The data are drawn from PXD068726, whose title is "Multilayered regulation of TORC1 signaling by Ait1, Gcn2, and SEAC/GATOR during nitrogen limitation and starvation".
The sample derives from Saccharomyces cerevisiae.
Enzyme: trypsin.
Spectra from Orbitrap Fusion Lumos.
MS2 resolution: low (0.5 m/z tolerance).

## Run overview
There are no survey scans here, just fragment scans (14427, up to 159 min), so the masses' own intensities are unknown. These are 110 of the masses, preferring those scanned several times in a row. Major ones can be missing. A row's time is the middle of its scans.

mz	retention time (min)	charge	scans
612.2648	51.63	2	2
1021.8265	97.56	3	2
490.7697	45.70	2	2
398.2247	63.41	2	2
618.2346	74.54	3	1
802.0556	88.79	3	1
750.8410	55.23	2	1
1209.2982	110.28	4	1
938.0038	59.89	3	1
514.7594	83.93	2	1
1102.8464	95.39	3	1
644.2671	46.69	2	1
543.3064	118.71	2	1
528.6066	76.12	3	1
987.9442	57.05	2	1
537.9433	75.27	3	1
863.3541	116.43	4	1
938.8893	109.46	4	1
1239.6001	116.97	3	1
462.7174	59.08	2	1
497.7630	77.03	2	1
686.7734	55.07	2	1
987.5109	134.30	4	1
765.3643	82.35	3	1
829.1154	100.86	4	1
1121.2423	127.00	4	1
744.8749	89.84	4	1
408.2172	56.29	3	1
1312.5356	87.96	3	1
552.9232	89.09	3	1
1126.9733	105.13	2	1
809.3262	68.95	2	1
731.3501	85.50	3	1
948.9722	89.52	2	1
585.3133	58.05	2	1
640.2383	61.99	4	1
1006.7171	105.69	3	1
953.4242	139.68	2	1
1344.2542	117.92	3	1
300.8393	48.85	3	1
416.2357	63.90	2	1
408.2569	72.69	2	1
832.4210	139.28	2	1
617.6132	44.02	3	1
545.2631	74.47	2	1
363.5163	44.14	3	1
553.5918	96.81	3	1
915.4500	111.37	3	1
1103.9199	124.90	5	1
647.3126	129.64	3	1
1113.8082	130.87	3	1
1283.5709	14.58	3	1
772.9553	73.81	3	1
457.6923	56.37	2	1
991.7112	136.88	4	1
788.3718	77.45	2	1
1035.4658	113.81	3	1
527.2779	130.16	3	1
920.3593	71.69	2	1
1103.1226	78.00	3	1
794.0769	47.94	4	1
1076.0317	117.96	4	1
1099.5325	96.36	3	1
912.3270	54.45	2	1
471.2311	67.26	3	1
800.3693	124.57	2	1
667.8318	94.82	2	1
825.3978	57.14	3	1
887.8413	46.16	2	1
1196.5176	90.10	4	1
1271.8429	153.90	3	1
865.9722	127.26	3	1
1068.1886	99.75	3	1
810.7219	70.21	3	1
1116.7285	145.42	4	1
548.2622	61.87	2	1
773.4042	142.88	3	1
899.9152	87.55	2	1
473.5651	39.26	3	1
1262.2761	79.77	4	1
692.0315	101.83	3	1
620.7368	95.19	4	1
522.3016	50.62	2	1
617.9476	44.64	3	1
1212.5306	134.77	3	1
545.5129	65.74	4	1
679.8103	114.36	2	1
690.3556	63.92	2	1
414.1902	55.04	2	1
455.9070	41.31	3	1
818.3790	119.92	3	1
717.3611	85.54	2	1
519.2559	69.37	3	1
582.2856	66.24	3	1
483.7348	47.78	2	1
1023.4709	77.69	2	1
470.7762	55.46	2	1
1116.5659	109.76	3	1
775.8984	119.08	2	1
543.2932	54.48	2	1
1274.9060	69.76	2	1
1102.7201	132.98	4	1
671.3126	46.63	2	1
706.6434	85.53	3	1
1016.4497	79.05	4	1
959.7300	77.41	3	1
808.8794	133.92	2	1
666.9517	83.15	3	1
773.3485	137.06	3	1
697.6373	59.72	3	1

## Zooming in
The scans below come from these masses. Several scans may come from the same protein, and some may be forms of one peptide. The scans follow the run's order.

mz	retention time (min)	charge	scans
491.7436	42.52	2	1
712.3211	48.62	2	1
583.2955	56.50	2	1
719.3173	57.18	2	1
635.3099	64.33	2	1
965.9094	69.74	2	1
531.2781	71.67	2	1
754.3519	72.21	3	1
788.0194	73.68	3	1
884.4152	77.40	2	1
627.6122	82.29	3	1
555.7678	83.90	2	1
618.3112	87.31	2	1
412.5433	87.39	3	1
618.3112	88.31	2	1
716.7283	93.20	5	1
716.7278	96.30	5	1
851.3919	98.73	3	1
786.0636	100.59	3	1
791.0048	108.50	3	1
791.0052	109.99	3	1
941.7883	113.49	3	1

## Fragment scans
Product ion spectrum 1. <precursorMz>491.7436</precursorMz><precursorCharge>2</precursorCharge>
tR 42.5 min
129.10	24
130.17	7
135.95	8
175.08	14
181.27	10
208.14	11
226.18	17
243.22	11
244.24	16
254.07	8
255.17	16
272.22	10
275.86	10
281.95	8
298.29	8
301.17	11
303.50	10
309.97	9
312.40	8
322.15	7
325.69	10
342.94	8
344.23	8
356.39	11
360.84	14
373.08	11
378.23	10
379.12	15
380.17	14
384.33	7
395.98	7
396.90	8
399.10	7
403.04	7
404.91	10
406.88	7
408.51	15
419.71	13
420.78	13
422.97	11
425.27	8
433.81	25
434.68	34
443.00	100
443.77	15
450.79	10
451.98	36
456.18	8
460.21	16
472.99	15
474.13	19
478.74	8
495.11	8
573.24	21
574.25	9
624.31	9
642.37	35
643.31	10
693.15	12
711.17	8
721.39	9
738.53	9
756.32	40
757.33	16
Peaks accounted for: 175.08 y1, 272.22 y2, 373.08 y3, 460.21 y4, 573.24 y5, 243.22 b2, 711.17 b6, 254.07 y2-H2O, 642.37 y6-H3PO4, 756.32 y7-H3PO4, 226.18 b2-NH3, 425.27 b4-H3PO4, 495.11 a4, 443.00 prec-H3PO4(2+), 574.25 y5 isotope, 643.31 y6-H3PO4 isotope, 757.33 y7-H3PO4 isotope
Suggested sequence: KNS[Phospho]LSTPR, probability 0.98

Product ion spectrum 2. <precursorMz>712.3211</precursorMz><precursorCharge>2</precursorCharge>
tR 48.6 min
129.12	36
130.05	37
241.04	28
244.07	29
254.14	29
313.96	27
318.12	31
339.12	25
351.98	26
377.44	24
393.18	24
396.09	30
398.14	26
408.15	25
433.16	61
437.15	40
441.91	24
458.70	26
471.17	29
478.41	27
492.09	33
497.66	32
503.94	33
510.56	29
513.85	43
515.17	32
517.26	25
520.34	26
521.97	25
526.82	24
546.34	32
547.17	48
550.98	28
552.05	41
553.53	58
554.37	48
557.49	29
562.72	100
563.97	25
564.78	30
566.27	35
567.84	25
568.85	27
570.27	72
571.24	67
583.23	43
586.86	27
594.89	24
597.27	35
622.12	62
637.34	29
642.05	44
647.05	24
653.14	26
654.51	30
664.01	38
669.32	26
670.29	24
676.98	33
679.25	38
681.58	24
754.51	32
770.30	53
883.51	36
Peaks accounted for: 318.12 y3, 433.16 y4, 570.27 y5, 669.32 y6, 770.30 y7, 883.51 y8, 129.12 y1-H2O, 244.07 y2-NH3, 351.98 b3-H2O, 637.34 b6-NH3
Suggested sequence: TT[Phospho]SGNLTVHDGNK, probability 0.55; or T[Phospho]TSGNLTVHDGNK, probability 0.40; or TTS[Phospho]GNLTVHDGNK, probability 0.05
Positional isomers that this scan does not fully resolve.

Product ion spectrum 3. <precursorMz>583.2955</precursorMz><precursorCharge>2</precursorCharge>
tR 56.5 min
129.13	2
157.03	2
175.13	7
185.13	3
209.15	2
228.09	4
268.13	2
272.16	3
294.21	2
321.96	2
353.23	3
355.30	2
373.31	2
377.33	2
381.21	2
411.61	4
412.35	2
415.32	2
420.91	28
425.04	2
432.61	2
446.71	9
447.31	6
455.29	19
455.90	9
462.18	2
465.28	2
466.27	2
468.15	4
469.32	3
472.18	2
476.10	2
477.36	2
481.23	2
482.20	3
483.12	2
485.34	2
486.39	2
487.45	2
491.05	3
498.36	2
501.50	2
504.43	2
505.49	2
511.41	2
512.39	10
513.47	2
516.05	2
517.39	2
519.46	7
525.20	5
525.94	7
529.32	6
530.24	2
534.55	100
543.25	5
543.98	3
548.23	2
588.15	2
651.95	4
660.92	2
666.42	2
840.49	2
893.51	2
Peaks accounted for: 175.13 y1, 529.32 y4, 420.91 y7(2+), 512.39 y4-NH3, 455.29 y8-H2O(2+), 228.09 b3-H3PO4, 893.51 b9-H3PO4, 534.55 prec-H3PO4(2+), 513.47 y4-NH3 isotope, 530.24 y4 isotope
Suggested sequence: S[Phospho]ASPTLPTRR, probability 0.40; or other, probability 0.60

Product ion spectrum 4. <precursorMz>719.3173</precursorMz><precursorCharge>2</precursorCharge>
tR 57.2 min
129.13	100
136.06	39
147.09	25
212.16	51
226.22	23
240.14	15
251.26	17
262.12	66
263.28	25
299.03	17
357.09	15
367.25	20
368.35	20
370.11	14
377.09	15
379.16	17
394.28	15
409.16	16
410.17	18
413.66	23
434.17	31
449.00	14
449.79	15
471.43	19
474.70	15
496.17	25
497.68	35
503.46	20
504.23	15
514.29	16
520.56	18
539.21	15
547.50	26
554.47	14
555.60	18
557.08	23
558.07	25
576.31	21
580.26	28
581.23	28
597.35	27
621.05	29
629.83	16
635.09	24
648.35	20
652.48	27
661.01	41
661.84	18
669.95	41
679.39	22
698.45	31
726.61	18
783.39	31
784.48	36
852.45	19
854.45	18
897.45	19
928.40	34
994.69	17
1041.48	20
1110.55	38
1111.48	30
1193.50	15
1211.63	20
Peaks accounted for: 147.09 y1, 262.12 y2, 377.09 y3, 434.17 y4, 698.45 y6, 928.40 y8, 1041.48 y9, 129.13 y1-H2O, 580.26 y5-NH3, 1110.55 y10-H3PO4, 1211.63 y11-H3PO4, 212.16 b2-H2O, 379.16 b3-H2O, 1193.50 b11-H3PO4, 597.35 y5 or b11-H3PO4(2+), 669.95 prec-H3PO4(2+), 136.06 Imm-Y, 1111.48 y10-H3PO4 isotope
Suggested sequence: KTS[Phospho]ITETYGDDK, probability 0.85; or KT[Phospho]SITETYGDDK, probability 0.10
Positional isomers that this scan does not fully resolve.

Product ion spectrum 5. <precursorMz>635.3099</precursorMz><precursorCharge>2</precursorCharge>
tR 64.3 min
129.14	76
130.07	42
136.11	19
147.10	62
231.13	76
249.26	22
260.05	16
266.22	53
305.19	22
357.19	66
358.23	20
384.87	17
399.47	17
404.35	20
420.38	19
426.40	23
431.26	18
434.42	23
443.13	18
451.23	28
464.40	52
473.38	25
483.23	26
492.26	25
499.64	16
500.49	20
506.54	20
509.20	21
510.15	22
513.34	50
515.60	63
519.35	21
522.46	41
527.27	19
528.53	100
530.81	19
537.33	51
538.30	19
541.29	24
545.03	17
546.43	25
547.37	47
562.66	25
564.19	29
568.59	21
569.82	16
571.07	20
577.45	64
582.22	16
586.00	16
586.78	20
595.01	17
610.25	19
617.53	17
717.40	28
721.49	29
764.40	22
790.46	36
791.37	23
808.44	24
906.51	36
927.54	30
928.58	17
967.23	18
Peaks accounted for: 147.10 y1, 260.05 y2, 357.19 y3, 266.22 b2, 546.43 b4, 129.14 y1-H2O, 426.40 y4-H3PO4, 527.27 y5-H3PO4, 906.51 y8-H3PO4, 522.46 y9-H3PO4(2+), 249.26 b2-NH3, 547.37 b5-H3PO4, 513.34 b9-H3PO4(2+), 358.23 y3 isotope
Suggested sequence: KHS[Phospho]LVTS[Phospho]PLK, probability 0.85; or KHS[Phospho]LVT[Phospho]SPLK, probability 0.10
Positional isomers that this scan does not fully resolve.

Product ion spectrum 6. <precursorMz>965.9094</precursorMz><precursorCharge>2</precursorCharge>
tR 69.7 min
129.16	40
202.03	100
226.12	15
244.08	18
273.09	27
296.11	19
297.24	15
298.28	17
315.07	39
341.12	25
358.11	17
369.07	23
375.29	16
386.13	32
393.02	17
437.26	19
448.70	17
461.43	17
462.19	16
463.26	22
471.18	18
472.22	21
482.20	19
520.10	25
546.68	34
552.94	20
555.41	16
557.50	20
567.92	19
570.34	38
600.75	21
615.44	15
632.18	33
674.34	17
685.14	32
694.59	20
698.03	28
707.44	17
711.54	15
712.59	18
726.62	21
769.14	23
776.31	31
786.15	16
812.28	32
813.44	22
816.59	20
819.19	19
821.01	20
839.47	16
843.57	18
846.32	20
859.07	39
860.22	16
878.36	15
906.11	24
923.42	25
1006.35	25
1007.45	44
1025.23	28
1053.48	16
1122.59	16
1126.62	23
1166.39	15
Peaks accounted for: 375.29 y3, 462.19 y4, 202.03 b2, 315.07 b3, 386.13 b4, 570.34 b6, 707.44 b7, 923.42 b9, 129.16 y1-H2O, 244.08 y2-NH3, 369.07 b4-NH3, 482.20 b5-NH3, 776.31 b8-H2O, 471.18 a5, 358.11 y3-NH3 or a4, 632.18 y6-H3PO4 or y11-H3PO4(2+)
Suggested sequence: SNIALAHSET[Phospho]PTS[Phospho]SNNK, probability 0.25; or SNIALAHSETPT[Phospho]S[Phospho]SNNK, probability 0.25; or SNIALAHSET[Phospho]PT[Phospho]SSNNK, probability 0.15; or SNIALAHSETPT[Phospho]SS[Phospho]NNK, probability 0.10; or other, probability 0.25
Positional isomers that this scan does not fully resolve.

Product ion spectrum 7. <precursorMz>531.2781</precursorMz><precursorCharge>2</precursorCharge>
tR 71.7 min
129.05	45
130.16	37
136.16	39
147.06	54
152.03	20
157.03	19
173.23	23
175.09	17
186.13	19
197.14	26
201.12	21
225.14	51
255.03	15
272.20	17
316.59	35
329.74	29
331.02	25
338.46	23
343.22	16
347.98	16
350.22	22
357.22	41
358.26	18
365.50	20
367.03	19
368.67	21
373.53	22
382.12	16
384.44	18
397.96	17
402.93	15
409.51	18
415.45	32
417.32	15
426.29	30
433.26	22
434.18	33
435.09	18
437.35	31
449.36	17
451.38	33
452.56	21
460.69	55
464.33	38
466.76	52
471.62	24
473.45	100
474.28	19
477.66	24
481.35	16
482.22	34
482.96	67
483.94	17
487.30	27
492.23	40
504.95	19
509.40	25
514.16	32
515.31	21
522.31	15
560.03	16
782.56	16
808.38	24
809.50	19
Peaks accounted for: 147.06 y1, 357.22 y3, 225.14 b2, 437.35 b4, 129.05 y1-H2O, 426.29 y4-H3PO4, 197.14 a2, 482.22 prec-H3PO4(2+), 522.31 prec-H2O(2+)
Suggested sequence: HSLVTS[Phospho]PLK, probability 0.45; or HSLVT[Phospho]SPLK, probability 0.10; or other, probability 0.45
Positional isomers that this scan does not fully resolve.

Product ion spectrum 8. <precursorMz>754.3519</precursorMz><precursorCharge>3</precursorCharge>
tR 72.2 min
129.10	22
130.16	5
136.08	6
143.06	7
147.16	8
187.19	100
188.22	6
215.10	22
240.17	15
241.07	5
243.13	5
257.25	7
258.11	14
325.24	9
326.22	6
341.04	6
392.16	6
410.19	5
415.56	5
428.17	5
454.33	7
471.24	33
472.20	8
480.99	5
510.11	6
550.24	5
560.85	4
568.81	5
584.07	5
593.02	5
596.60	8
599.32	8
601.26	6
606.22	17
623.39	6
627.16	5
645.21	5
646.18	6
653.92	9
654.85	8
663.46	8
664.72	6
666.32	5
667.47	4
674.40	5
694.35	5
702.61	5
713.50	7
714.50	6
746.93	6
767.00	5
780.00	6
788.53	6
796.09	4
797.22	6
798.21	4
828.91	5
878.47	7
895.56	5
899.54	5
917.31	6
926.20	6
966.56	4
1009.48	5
Peaks accounted for: 147.16 y1, 471.24 y4, 599.32 y5, 713.50 y6, 215.10 b2, 129.10 y1-H2O, 258.11 y2-NH3, 606.22 y11-H3PO4(2+), 187.19 a2
Suggested sequence: TIEQTS[Phospho]VNSNNS[Phospho]INKPVQK, probability 0.40; or TIEQTSVNS[Phospho]NNS[Phospho]INKPVQK, probability 0.20; or TIEQT[Phospho]SVNSNNS[Phospho]INKPVQK, probability 0.15; or TIEQTS[Phospho]VNS[Phospho]NNSINKPVQK, probability 0.15
Positional isomers that this scan does not fully resolve.

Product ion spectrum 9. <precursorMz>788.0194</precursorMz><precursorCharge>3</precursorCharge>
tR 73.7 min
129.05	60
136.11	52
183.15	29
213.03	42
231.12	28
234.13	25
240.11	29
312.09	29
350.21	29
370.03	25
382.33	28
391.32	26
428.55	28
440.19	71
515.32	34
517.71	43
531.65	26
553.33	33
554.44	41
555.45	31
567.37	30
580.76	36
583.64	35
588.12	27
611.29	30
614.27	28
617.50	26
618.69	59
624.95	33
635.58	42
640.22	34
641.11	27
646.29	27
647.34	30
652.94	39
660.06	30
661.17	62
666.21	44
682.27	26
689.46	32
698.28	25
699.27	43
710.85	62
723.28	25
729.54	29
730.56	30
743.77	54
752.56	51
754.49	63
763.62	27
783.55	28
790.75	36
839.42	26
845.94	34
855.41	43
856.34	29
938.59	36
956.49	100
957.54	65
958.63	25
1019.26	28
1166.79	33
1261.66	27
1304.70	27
Peaks accounted for: 440.19 y3, 553.33 y4, 640.22 y5, 855.41 y7, 428.55 y7(2+), 956.49 y8, 1166.79 y10, 583.64 y10(2+), 710.85 y12(2+), 647.34 b11(2+), 370.03 b4-NH3, 515.32 b5 or b9(2+), 754.49 y6 or b13(2+), 136.11 Imm-Y, 856.34 y7 isotope, 957.54 y8 isotope
Suggested sequence: QGSNKYS[Phospho]PSS[Phospho]PLTTNSIHQR, probability 0.55; or QGSNKYSPS[Phospho]S[Phospho]PLTTNSIHQR, probability 0.20; or QGSNKYS[Phospho]PS[Phospho]SPLTTNSIHQR, probability 0.15
Positional isomers that this scan does not fully resolve.

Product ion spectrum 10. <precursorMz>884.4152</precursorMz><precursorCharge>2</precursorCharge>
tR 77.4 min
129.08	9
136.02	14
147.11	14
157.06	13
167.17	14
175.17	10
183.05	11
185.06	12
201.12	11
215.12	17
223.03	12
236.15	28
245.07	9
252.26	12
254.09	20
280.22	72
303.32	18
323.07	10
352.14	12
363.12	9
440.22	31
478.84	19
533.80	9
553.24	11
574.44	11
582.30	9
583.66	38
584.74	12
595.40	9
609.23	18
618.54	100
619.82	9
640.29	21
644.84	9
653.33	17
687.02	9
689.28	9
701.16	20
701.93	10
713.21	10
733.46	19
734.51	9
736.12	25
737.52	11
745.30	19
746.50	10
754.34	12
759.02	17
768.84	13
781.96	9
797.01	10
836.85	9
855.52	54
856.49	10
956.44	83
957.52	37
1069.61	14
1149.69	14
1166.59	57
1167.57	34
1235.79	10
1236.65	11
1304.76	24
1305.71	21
Peaks accounted for: 175.17 y1, 440.22 y3, 553.24 y4, 640.29 y5, 754.34 y6, 855.52 y7, 956.44 y8, 478.84 y8(2+), 1069.61 y9, 1166.59 y10, 583.66 y10(2+), 733.46 b13(2+), 157.06 y1-H2O, 618.54 y11-H3PO4(2+), 223.03 a2, 856.49 y7 isotope, 957.52 y8 isotope, 1167.57 y10 isotope
Suggested sequence: YSPSS[Phospho]PLTTNSIHQR, probability 0.75; or YS[Phospho]PSSPLTTNSIHQR, probability 0.15
Positional isomers that this scan does not fully resolve.

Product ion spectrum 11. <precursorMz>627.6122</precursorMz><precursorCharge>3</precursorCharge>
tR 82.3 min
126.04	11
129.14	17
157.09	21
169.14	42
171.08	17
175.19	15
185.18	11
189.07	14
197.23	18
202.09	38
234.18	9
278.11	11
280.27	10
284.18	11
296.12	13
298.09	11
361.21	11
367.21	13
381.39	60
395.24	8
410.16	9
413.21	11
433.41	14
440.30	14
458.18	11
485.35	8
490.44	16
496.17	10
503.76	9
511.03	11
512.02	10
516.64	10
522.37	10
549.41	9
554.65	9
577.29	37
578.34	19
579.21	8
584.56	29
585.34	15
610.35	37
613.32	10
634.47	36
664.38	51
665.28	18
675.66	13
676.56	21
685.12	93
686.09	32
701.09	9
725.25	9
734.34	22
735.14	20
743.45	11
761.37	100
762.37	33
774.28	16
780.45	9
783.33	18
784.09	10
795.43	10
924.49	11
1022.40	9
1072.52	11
Peaks accounted for: 175.19 y1, 361.21 y3, 577.29 y5, 664.38 y6, 761.37 y7, 381.39 y7(2+), 202.09 b2, 496.17 b8(2+), 157.09 y1-H2O, 1072.52 y10-H3PO4, 485.35 b5-H3PO4, 613.32 b6-H3PO4, 780.45 b7-H3PO4, 795.43 b14-H2O(2+), 665.28 y6 isotope, 762.37 y7 isotope
Suggested sequence: SNIS[Phospho]TKS[Phospho]LEPSSESVR, probability 0.65; or SNIST[Phospho]KS[Phospho]LEPSSESVR, probability 0.25
Positional isomers that this scan does not fully resolve.

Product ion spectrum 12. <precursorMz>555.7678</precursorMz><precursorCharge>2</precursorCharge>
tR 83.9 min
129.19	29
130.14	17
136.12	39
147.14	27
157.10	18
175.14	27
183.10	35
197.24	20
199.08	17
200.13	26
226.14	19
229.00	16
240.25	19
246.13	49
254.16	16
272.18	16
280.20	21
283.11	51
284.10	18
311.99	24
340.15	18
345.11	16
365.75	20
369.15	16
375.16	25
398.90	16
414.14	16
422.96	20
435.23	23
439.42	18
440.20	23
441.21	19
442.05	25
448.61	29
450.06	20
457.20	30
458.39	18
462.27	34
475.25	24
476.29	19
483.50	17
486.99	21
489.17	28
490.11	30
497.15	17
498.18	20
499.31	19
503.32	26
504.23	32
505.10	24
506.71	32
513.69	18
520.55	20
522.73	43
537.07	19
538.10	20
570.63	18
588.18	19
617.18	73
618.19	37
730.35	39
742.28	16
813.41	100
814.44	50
Peaks accounted for: 175.14 y1, 246.13 y2, 375.16 y3, 504.23 y4, 617.18 y5, 730.35 y6, 365.75 y6(2+), 200.13 b2, 157.10 y1-H2O, 813.41 y7-H3PO4, 183.10 b2-NH3, 283.11 b3-H3PO4, 506.71 prec-H3PO4(2+), 618.19 y5 isotope, 814.44 y7-H3PO4 isotope
Suggested sequence: AQT[Phospho]LLEEAR, probability 0.99

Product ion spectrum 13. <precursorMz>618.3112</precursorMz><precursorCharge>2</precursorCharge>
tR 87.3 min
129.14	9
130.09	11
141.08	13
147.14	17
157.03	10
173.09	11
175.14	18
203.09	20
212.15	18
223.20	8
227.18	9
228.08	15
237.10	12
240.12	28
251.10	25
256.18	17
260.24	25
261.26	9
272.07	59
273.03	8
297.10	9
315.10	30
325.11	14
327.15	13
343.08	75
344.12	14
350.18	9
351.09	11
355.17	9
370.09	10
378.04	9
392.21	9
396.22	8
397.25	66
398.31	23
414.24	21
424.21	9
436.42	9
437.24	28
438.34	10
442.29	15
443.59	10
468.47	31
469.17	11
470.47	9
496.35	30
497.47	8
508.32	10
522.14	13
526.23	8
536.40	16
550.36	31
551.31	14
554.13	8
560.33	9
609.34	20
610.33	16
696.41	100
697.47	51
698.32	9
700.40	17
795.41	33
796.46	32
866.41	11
Peaks accounted for: 147.14 y1, 260.24 y2, 397.25 y3, 496.35 y4, 696.41 y6, 795.41 y7, 866.41 y8, 203.09 b2, 370.09 b3, 129.14 y1-H2O, 130.09 y1-NH3, 468.47 y9-H3PO4(2+), 272.07 b3-H3PO4, 343.08 b4-H3PO4, 442.29 b5-H3PO4, 522.14 b5-H2O, 175.14 a2, 398.31 y3 isotope, 497.47 y4 isotope, 697.47 y6 isotope
Suggested sequence: SDS[Phospho]AVSIVHLK, probability 0.98

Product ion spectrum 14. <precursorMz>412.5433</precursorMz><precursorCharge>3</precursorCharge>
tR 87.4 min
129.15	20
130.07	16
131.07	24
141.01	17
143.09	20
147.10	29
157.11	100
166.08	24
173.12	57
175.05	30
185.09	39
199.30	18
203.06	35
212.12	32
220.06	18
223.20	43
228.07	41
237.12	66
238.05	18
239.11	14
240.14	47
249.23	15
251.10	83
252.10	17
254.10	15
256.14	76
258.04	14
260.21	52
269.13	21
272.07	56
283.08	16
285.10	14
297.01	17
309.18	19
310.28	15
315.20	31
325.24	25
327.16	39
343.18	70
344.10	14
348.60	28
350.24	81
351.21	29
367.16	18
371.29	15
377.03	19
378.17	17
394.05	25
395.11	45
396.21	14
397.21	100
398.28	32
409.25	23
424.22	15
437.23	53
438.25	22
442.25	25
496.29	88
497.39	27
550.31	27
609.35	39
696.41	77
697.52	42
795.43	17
Same neutral mass as scan 13, in a different charge state and at about the same time. Shared peaks include that scan's b2, y1, y2, y3, y4, y6 and y7.
Peaks accounted for: 147.10 y1, 260.21 y2, 397.21 y3, 199.30 y3(2+), 496.29 y4, 609.35 y5, 696.41 y6, 348.60 y6(2+), 795.43 y7, 203.06 b2, 272.07 b3-H3PO4, 371.29 b8-H3PO4(2+), 175.05 a2, 497.39 y4 isotope, 697.52 y6 isotope
Suggested sequence: SDS[Phospho]AVSIVHLK, probability 0.70; or S[Phospho]DSAVSIVHLK, probability 0.30
Positional isomers that this scan does not fully resolve.

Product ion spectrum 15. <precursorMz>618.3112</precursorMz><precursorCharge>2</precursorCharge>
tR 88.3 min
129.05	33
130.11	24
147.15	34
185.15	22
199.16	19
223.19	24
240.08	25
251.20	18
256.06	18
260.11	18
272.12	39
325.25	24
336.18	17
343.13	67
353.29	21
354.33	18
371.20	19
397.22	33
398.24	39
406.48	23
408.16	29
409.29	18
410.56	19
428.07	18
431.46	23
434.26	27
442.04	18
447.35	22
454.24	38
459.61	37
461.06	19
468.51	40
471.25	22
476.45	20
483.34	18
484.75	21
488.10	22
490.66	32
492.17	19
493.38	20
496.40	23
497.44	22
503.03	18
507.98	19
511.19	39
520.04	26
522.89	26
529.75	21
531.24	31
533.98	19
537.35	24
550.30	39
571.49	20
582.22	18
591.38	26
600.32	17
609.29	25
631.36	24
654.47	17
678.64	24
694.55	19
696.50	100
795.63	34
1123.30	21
The same precursor as scan 13. Shared peaks include that scan's y1, y2, y3, y4, y6 and y7.
Peaks accounted for: 147.15 y1, 260.11 y2, 397.22 y3, 496.40 y4, 696.50 y6, 795.63 y7, 398.24 y7(2+), 129.05 y1-H2O, 468.51 y9-H3PO4(2+), 185.15 b2-H2O, 272.12 b3-H3PO4, 343.13 b4-H3PO4
Suggested sequence: SDS[Phospho]AVSIVHLK, probability 0.60; or S[Phospho]DSAVSIVHLK, probability 0.35
Positional isomers that this scan does not fully resolve.

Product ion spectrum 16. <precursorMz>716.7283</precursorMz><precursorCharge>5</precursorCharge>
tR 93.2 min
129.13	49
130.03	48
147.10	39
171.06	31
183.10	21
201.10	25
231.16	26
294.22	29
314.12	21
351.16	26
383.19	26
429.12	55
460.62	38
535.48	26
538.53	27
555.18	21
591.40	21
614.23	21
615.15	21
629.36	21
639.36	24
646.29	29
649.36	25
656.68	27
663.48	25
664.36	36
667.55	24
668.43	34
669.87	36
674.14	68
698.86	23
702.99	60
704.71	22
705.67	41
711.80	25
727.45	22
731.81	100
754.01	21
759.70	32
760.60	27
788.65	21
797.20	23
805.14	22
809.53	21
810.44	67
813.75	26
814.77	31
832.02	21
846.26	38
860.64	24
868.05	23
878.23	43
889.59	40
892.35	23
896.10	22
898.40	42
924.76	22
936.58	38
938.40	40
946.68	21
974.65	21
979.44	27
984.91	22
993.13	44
Peaks accounted for: 147.10 y1, 294.22 y2, 351.16 y3, 663.48 y6, 810.44 y7, 938.40 y8, 538.53 y9(2+), 754.01 y14(2+), 129.13 y1-H2O, 646.29 y6-NH3, 314.12 b3-H3PO4, 429.12 b4-H3PO4, 535.48 y5 or y15(3+)
Suggested sequence: ES[Phospho]DDLDDVSLNHDERRPSSGEAHQFQALGFK, probability 0.55; or ESDDLDDVS[Phospho]LNHDERRPSSGEAHQFQALGFK, probability 0.20; or ESDDLDDVSLNHDERRPSS[Phospho]GEAHQFQALGFK, probability 0.05; or ESDDLDDVSLNHDERRPS[Phospho]SGEAHQFQALGFK, probability 0.05
Positional isomers that this scan does not fully resolve.

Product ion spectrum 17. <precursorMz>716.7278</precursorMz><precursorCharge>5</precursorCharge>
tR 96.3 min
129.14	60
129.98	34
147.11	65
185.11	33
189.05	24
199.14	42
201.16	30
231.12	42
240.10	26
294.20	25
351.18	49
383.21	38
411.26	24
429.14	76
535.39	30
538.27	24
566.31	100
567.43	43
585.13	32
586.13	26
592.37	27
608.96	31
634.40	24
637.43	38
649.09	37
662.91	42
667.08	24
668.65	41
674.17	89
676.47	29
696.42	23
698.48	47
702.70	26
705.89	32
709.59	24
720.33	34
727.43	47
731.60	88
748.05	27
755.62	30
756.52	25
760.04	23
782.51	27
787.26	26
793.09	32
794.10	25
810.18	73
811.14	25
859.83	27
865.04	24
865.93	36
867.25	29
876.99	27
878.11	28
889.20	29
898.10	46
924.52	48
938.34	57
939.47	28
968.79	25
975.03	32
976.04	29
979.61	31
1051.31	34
Peaks accounted for: 147.11 y1, 294.20 y2, 351.18 y3, 810.18 y7, 938.34 y8, 538.27 y9(2+), 535.39 y15(3+) or y5, 811.14 y7 isotope, 939.47 y8 isotope
Suggested sequence: ES[Phospho]DDLDDVSLNHDERRPSSGEAHQFQALGFK, probability 0.55; or ESDDLDDVS[Phospho]LNHDERRPSSGEAHQFQALGFK, probability 0.25; or ESDDLDDVSLNHDERRPS[Phospho]SGEAHQFQALGFK, probability 0.10; or ESDDLDDVSLNHDERRPSS[Phospho]GEAHQFQALGFK, probability 0.10
Positional isomers that this scan does not fully resolve.

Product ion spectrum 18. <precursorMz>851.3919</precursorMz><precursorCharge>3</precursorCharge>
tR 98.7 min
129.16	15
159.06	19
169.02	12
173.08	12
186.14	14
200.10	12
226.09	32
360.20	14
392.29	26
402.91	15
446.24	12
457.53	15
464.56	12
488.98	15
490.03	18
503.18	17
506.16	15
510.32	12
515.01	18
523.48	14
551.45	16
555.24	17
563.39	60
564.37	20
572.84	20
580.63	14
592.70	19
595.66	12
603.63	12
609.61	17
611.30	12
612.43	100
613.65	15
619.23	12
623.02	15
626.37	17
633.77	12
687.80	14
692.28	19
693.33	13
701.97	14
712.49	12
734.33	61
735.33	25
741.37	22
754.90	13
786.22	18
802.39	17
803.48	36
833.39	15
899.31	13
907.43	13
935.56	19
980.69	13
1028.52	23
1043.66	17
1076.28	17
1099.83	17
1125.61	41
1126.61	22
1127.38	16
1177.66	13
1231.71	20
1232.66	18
Peaks accounted for: 734.33 y6, 612.43 y10(2+), 169.02 b2, 741.37 b7, 619.23 y5-H2O, 803.48 y7-H3PO4, 1028.52 y9-H3PO4, 1125.61 y10-H3PO4, 563.39 y10-H3PO4(2+), 907.43 b9-H3PO4, 1231.71 b12-H3PO4, 503.18 b9(2+) or b10-H3PO4(2+), 735.33 y6 isotope, 1232.66 b12-H3PO4 isotope
Suggested sequence: APKPPSYPS[Phospho]PVQPPQS[Phospho]PSFNNR, probability 0.85; or other, probability 0.15

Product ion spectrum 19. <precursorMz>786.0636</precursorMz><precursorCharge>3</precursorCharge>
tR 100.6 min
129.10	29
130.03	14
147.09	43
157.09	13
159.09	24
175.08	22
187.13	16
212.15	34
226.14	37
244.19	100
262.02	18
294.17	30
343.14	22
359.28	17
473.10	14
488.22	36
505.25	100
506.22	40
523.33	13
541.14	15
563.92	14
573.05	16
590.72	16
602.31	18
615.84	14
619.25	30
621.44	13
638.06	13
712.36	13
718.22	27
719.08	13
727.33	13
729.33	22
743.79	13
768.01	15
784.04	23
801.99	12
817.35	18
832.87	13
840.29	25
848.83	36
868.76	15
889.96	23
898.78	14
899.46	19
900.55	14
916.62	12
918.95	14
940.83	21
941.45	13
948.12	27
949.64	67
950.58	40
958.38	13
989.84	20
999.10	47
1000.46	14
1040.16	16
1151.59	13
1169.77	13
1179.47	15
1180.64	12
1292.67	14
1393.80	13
Peaks accounted for: 147.09 y1, 294.17 y2, 505.25 y4, 619.25 y5, 718.22 y6, 817.35 y7, 916.62 y8, 832.87 y14(2+), 948.12 y16(2+), 175.08 b2, 262.02 b3, 129.10 y1-H2O, 488.22 y4-NH3, 602.31 y5-NH3, 727.33 y13-H3PO4(2+), 784.04 y14-H3PO4(2+), 949.64 y17-H3PO4(2+), 157.09 b2-H2O, 343.14 b4-H2O, 899.46 y8-NH3 or y16-H3PO4(2+), 506.22 y4 isotope, 719.08 y6 isotope
Suggested sequence: SSSVTTELQRPS[Phospho]SVVVNPNFK, probability 0.50; or SSSVTTELQRPSS[Phospho]VVVNPNFK, probability 0.50
Positional isomers that this scan does not fully resolve.

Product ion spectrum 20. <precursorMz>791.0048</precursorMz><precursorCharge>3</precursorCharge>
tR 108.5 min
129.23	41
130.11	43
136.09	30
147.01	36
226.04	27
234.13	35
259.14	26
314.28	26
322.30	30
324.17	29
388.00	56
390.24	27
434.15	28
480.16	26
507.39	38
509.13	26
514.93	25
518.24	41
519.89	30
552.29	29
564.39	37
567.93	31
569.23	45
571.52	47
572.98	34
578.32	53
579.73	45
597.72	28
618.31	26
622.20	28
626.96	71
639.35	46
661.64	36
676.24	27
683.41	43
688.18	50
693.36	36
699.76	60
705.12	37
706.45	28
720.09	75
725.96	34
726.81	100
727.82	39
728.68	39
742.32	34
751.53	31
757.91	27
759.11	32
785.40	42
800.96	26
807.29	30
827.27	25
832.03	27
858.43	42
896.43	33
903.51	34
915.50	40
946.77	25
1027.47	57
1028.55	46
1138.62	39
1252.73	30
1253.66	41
Peaks accounted for: 322.30 y2, 226.04 y3(2+), 578.32 y4, 1027.47 y8, 1252.73 y10, 626.96 y10(2+), 725.96 y12(2+), 569.23 b4, 757.91 b13(2+), 259.14 b2-H2O, 622.20 b5-H2O, 136.09 Imm-Y, 1028.55 y8 isotope
Suggested sequence: EM[Oxidation]EYALS[Phospho]PTPQGNDYQQFR selected as M+1, probability 0.80; or EM[Oxidation]EY[Phospho]ALSPTPQGNDYQQFR selected as M+1, probability 0.05; or other, probability 0.15
Positional isomers that this scan does not fully resolve.

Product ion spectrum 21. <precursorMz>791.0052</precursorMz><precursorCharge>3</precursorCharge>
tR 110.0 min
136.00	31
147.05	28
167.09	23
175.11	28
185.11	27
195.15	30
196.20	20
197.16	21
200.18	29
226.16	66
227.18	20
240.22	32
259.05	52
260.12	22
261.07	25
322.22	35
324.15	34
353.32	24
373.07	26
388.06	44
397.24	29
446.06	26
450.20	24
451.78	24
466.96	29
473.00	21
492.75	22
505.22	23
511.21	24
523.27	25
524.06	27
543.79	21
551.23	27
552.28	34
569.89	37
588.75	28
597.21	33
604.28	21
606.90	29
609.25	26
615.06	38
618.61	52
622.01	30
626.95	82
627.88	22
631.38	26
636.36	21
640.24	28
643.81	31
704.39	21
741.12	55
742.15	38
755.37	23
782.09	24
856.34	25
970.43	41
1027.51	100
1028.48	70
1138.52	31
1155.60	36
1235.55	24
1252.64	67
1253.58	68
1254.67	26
Peaks accounted for: 175.11 y1, 322.22 y2, 450.20 y3, 856.34 y6, 970.43 y7, 1027.51 y8, 1155.60 y9, 1252.64 y10, 626.95 y10(2+), 640.24 b5, 1235.55 y10-NH3, 511.21 b9-H3PO4(2+), 136.00 Imm-Y, 1028.48 y8 isotope
Suggested sequence: EM[Oxidation]EYALS[Phospho]PTPQGNDYQQFR selected as M+1, probability 0.80; or EM[Oxidation]EYALSPT[Phospho]PQGNDYQQFR selected as M+1, probability 0.15
Positional isomers that this scan does not fully resolve.

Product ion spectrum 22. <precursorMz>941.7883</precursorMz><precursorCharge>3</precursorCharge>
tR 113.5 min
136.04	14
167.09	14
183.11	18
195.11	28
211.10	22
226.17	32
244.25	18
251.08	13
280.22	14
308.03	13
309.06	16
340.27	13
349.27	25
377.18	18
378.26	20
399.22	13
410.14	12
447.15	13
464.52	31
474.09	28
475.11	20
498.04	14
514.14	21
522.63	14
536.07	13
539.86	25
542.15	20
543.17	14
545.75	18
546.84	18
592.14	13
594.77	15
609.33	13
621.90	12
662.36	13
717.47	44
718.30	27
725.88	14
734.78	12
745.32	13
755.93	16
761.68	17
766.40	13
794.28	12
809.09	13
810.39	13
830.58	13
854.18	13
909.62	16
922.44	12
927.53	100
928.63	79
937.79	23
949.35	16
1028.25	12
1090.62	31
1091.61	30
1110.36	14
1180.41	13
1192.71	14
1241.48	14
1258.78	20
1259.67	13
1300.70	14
Peaks accounted for: 377.18 y3, 830.58 y7, 927.53 y8, 464.52 y8(2+), 1090.62 y9, 1300.70 y11, 734.78 y12(2+), 1258.78 b11, 810.39 b14(2+), 251.08 a2, 717.47 y6 or b6, 761.68 b14-H3PO4(2+) or b13(2+), 136.04 Imm-Y, 1259.67 b11 isotope
Suggested sequence: DYNKPVPQNMAPS[Phospho]PIYPINEPTTR selected as M+1, probability 0.60; or DY[Phospho]NKPVPQNMAPSPIYPINEPTTR selected as M+1, probability 0.15; or DYN[Deamidated]KPVPQNMAPS[Phospho]PIYPINEPTTR, probability 0.15; or other, probability 0.10

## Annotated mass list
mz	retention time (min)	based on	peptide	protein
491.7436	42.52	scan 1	KNS[Phospho]LSTPR	HAL5
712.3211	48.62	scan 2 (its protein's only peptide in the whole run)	TT[Phospho]SGNLTVHDGNK (site uncertain)	DJP1 (rests on one peptide)
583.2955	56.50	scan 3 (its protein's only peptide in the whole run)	S[Phospho]ASPTLPTRR (only a guess)	CMR1, if the peptide is right (rests on one peptide)
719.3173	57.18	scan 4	KTS[Phospho]ITETYGDDK (site uncertain)	KIN1
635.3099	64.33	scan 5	KHS[Phospho]LVTS[Phospho]PLK (site uncertain)	BOI1
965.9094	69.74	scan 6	SNIALAHSET[Phospho]PTS[Phospho]SNNK (only a guess)	BOI1, if the peptide is right
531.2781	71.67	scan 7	HSLVTS[Phospho]PLK (only a guess)	BOI1, if the peptide is right
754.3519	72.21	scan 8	TIEQTS[Phospho]VNSNNS[Phospho]INKPVQK (site uncertain)	KIN1
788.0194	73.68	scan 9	QGSNKYS[Phospho]PSS[Phospho]PLTTNSIHQR (site uncertain)	KIN1
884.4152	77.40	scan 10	YSPSS[Phospho]PLTTNSIHQR (site uncertain)	KIN1
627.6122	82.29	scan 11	SNIS[Phospho]TKS[Phospho]LEPSSESVR (site uncertain)	BOI1
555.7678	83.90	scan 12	AQT[Phospho]LLEEAR	BOI1
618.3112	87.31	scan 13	SDS[Phospho]AVSIVHLK	GPD2
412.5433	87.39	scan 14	SDS[Phospho]AVSIVHLK (site uncertain)	GPD2
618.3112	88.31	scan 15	SDS[Phospho]AVSIVHLK (site uncertain)	GPD2
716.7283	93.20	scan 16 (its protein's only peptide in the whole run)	ES[Phospho]DDLDDVSLNHDERRPSSGEAHQFQALGFK (site uncertain)	GRH1 (rests on one peptide)
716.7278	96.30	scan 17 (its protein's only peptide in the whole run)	ES[Phospho]DDLDDVSLNHDERRPSSGEAHQFQALGFK (site uncertain)	GRH1 (rests on one peptide)
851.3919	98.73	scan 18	APKPPSYPS[Phospho]PVQPPQS[Phospho]PSFNNR	BOI1
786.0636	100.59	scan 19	SSSVTTELQRPS[Phospho]SVVVNPNFK (site uncertain)	BOI1
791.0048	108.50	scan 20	EM[Oxidation]EYALS[Phospho]PTPQGNDYQQFR selected as M+1 (site uncertain)	KIN1
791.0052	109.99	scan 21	EM[Oxidation]EYALS[Phospho]PTPQGNDYQQFR selected as M+1 (site uncertain)	KIN1
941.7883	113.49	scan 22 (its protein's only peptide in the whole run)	DYNKPVPQNMAPS[Phospho]PIYPINEPTTR selected as M+1 (modification uncertain)	SFL1 (rests on one peptide)

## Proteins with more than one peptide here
- Scans 4, 8, 9, 10, 20 and 21: 5 peptides of Serine/threonine protein kinase KIN1 (KIN1, P13185). These scans cover residues 606-624, 652-670 and 964-995 of its 1064 residues.
- Scans 5, 11, 12, 18 and 19: 5 peptides of BEM1-interacting protein 1 (BOI1, P38041). These scans cover residues 203-218, 347-367, 397-418, 642-651 and 917-925 of its 980 residues. Scans 6 and 7 may belong here too.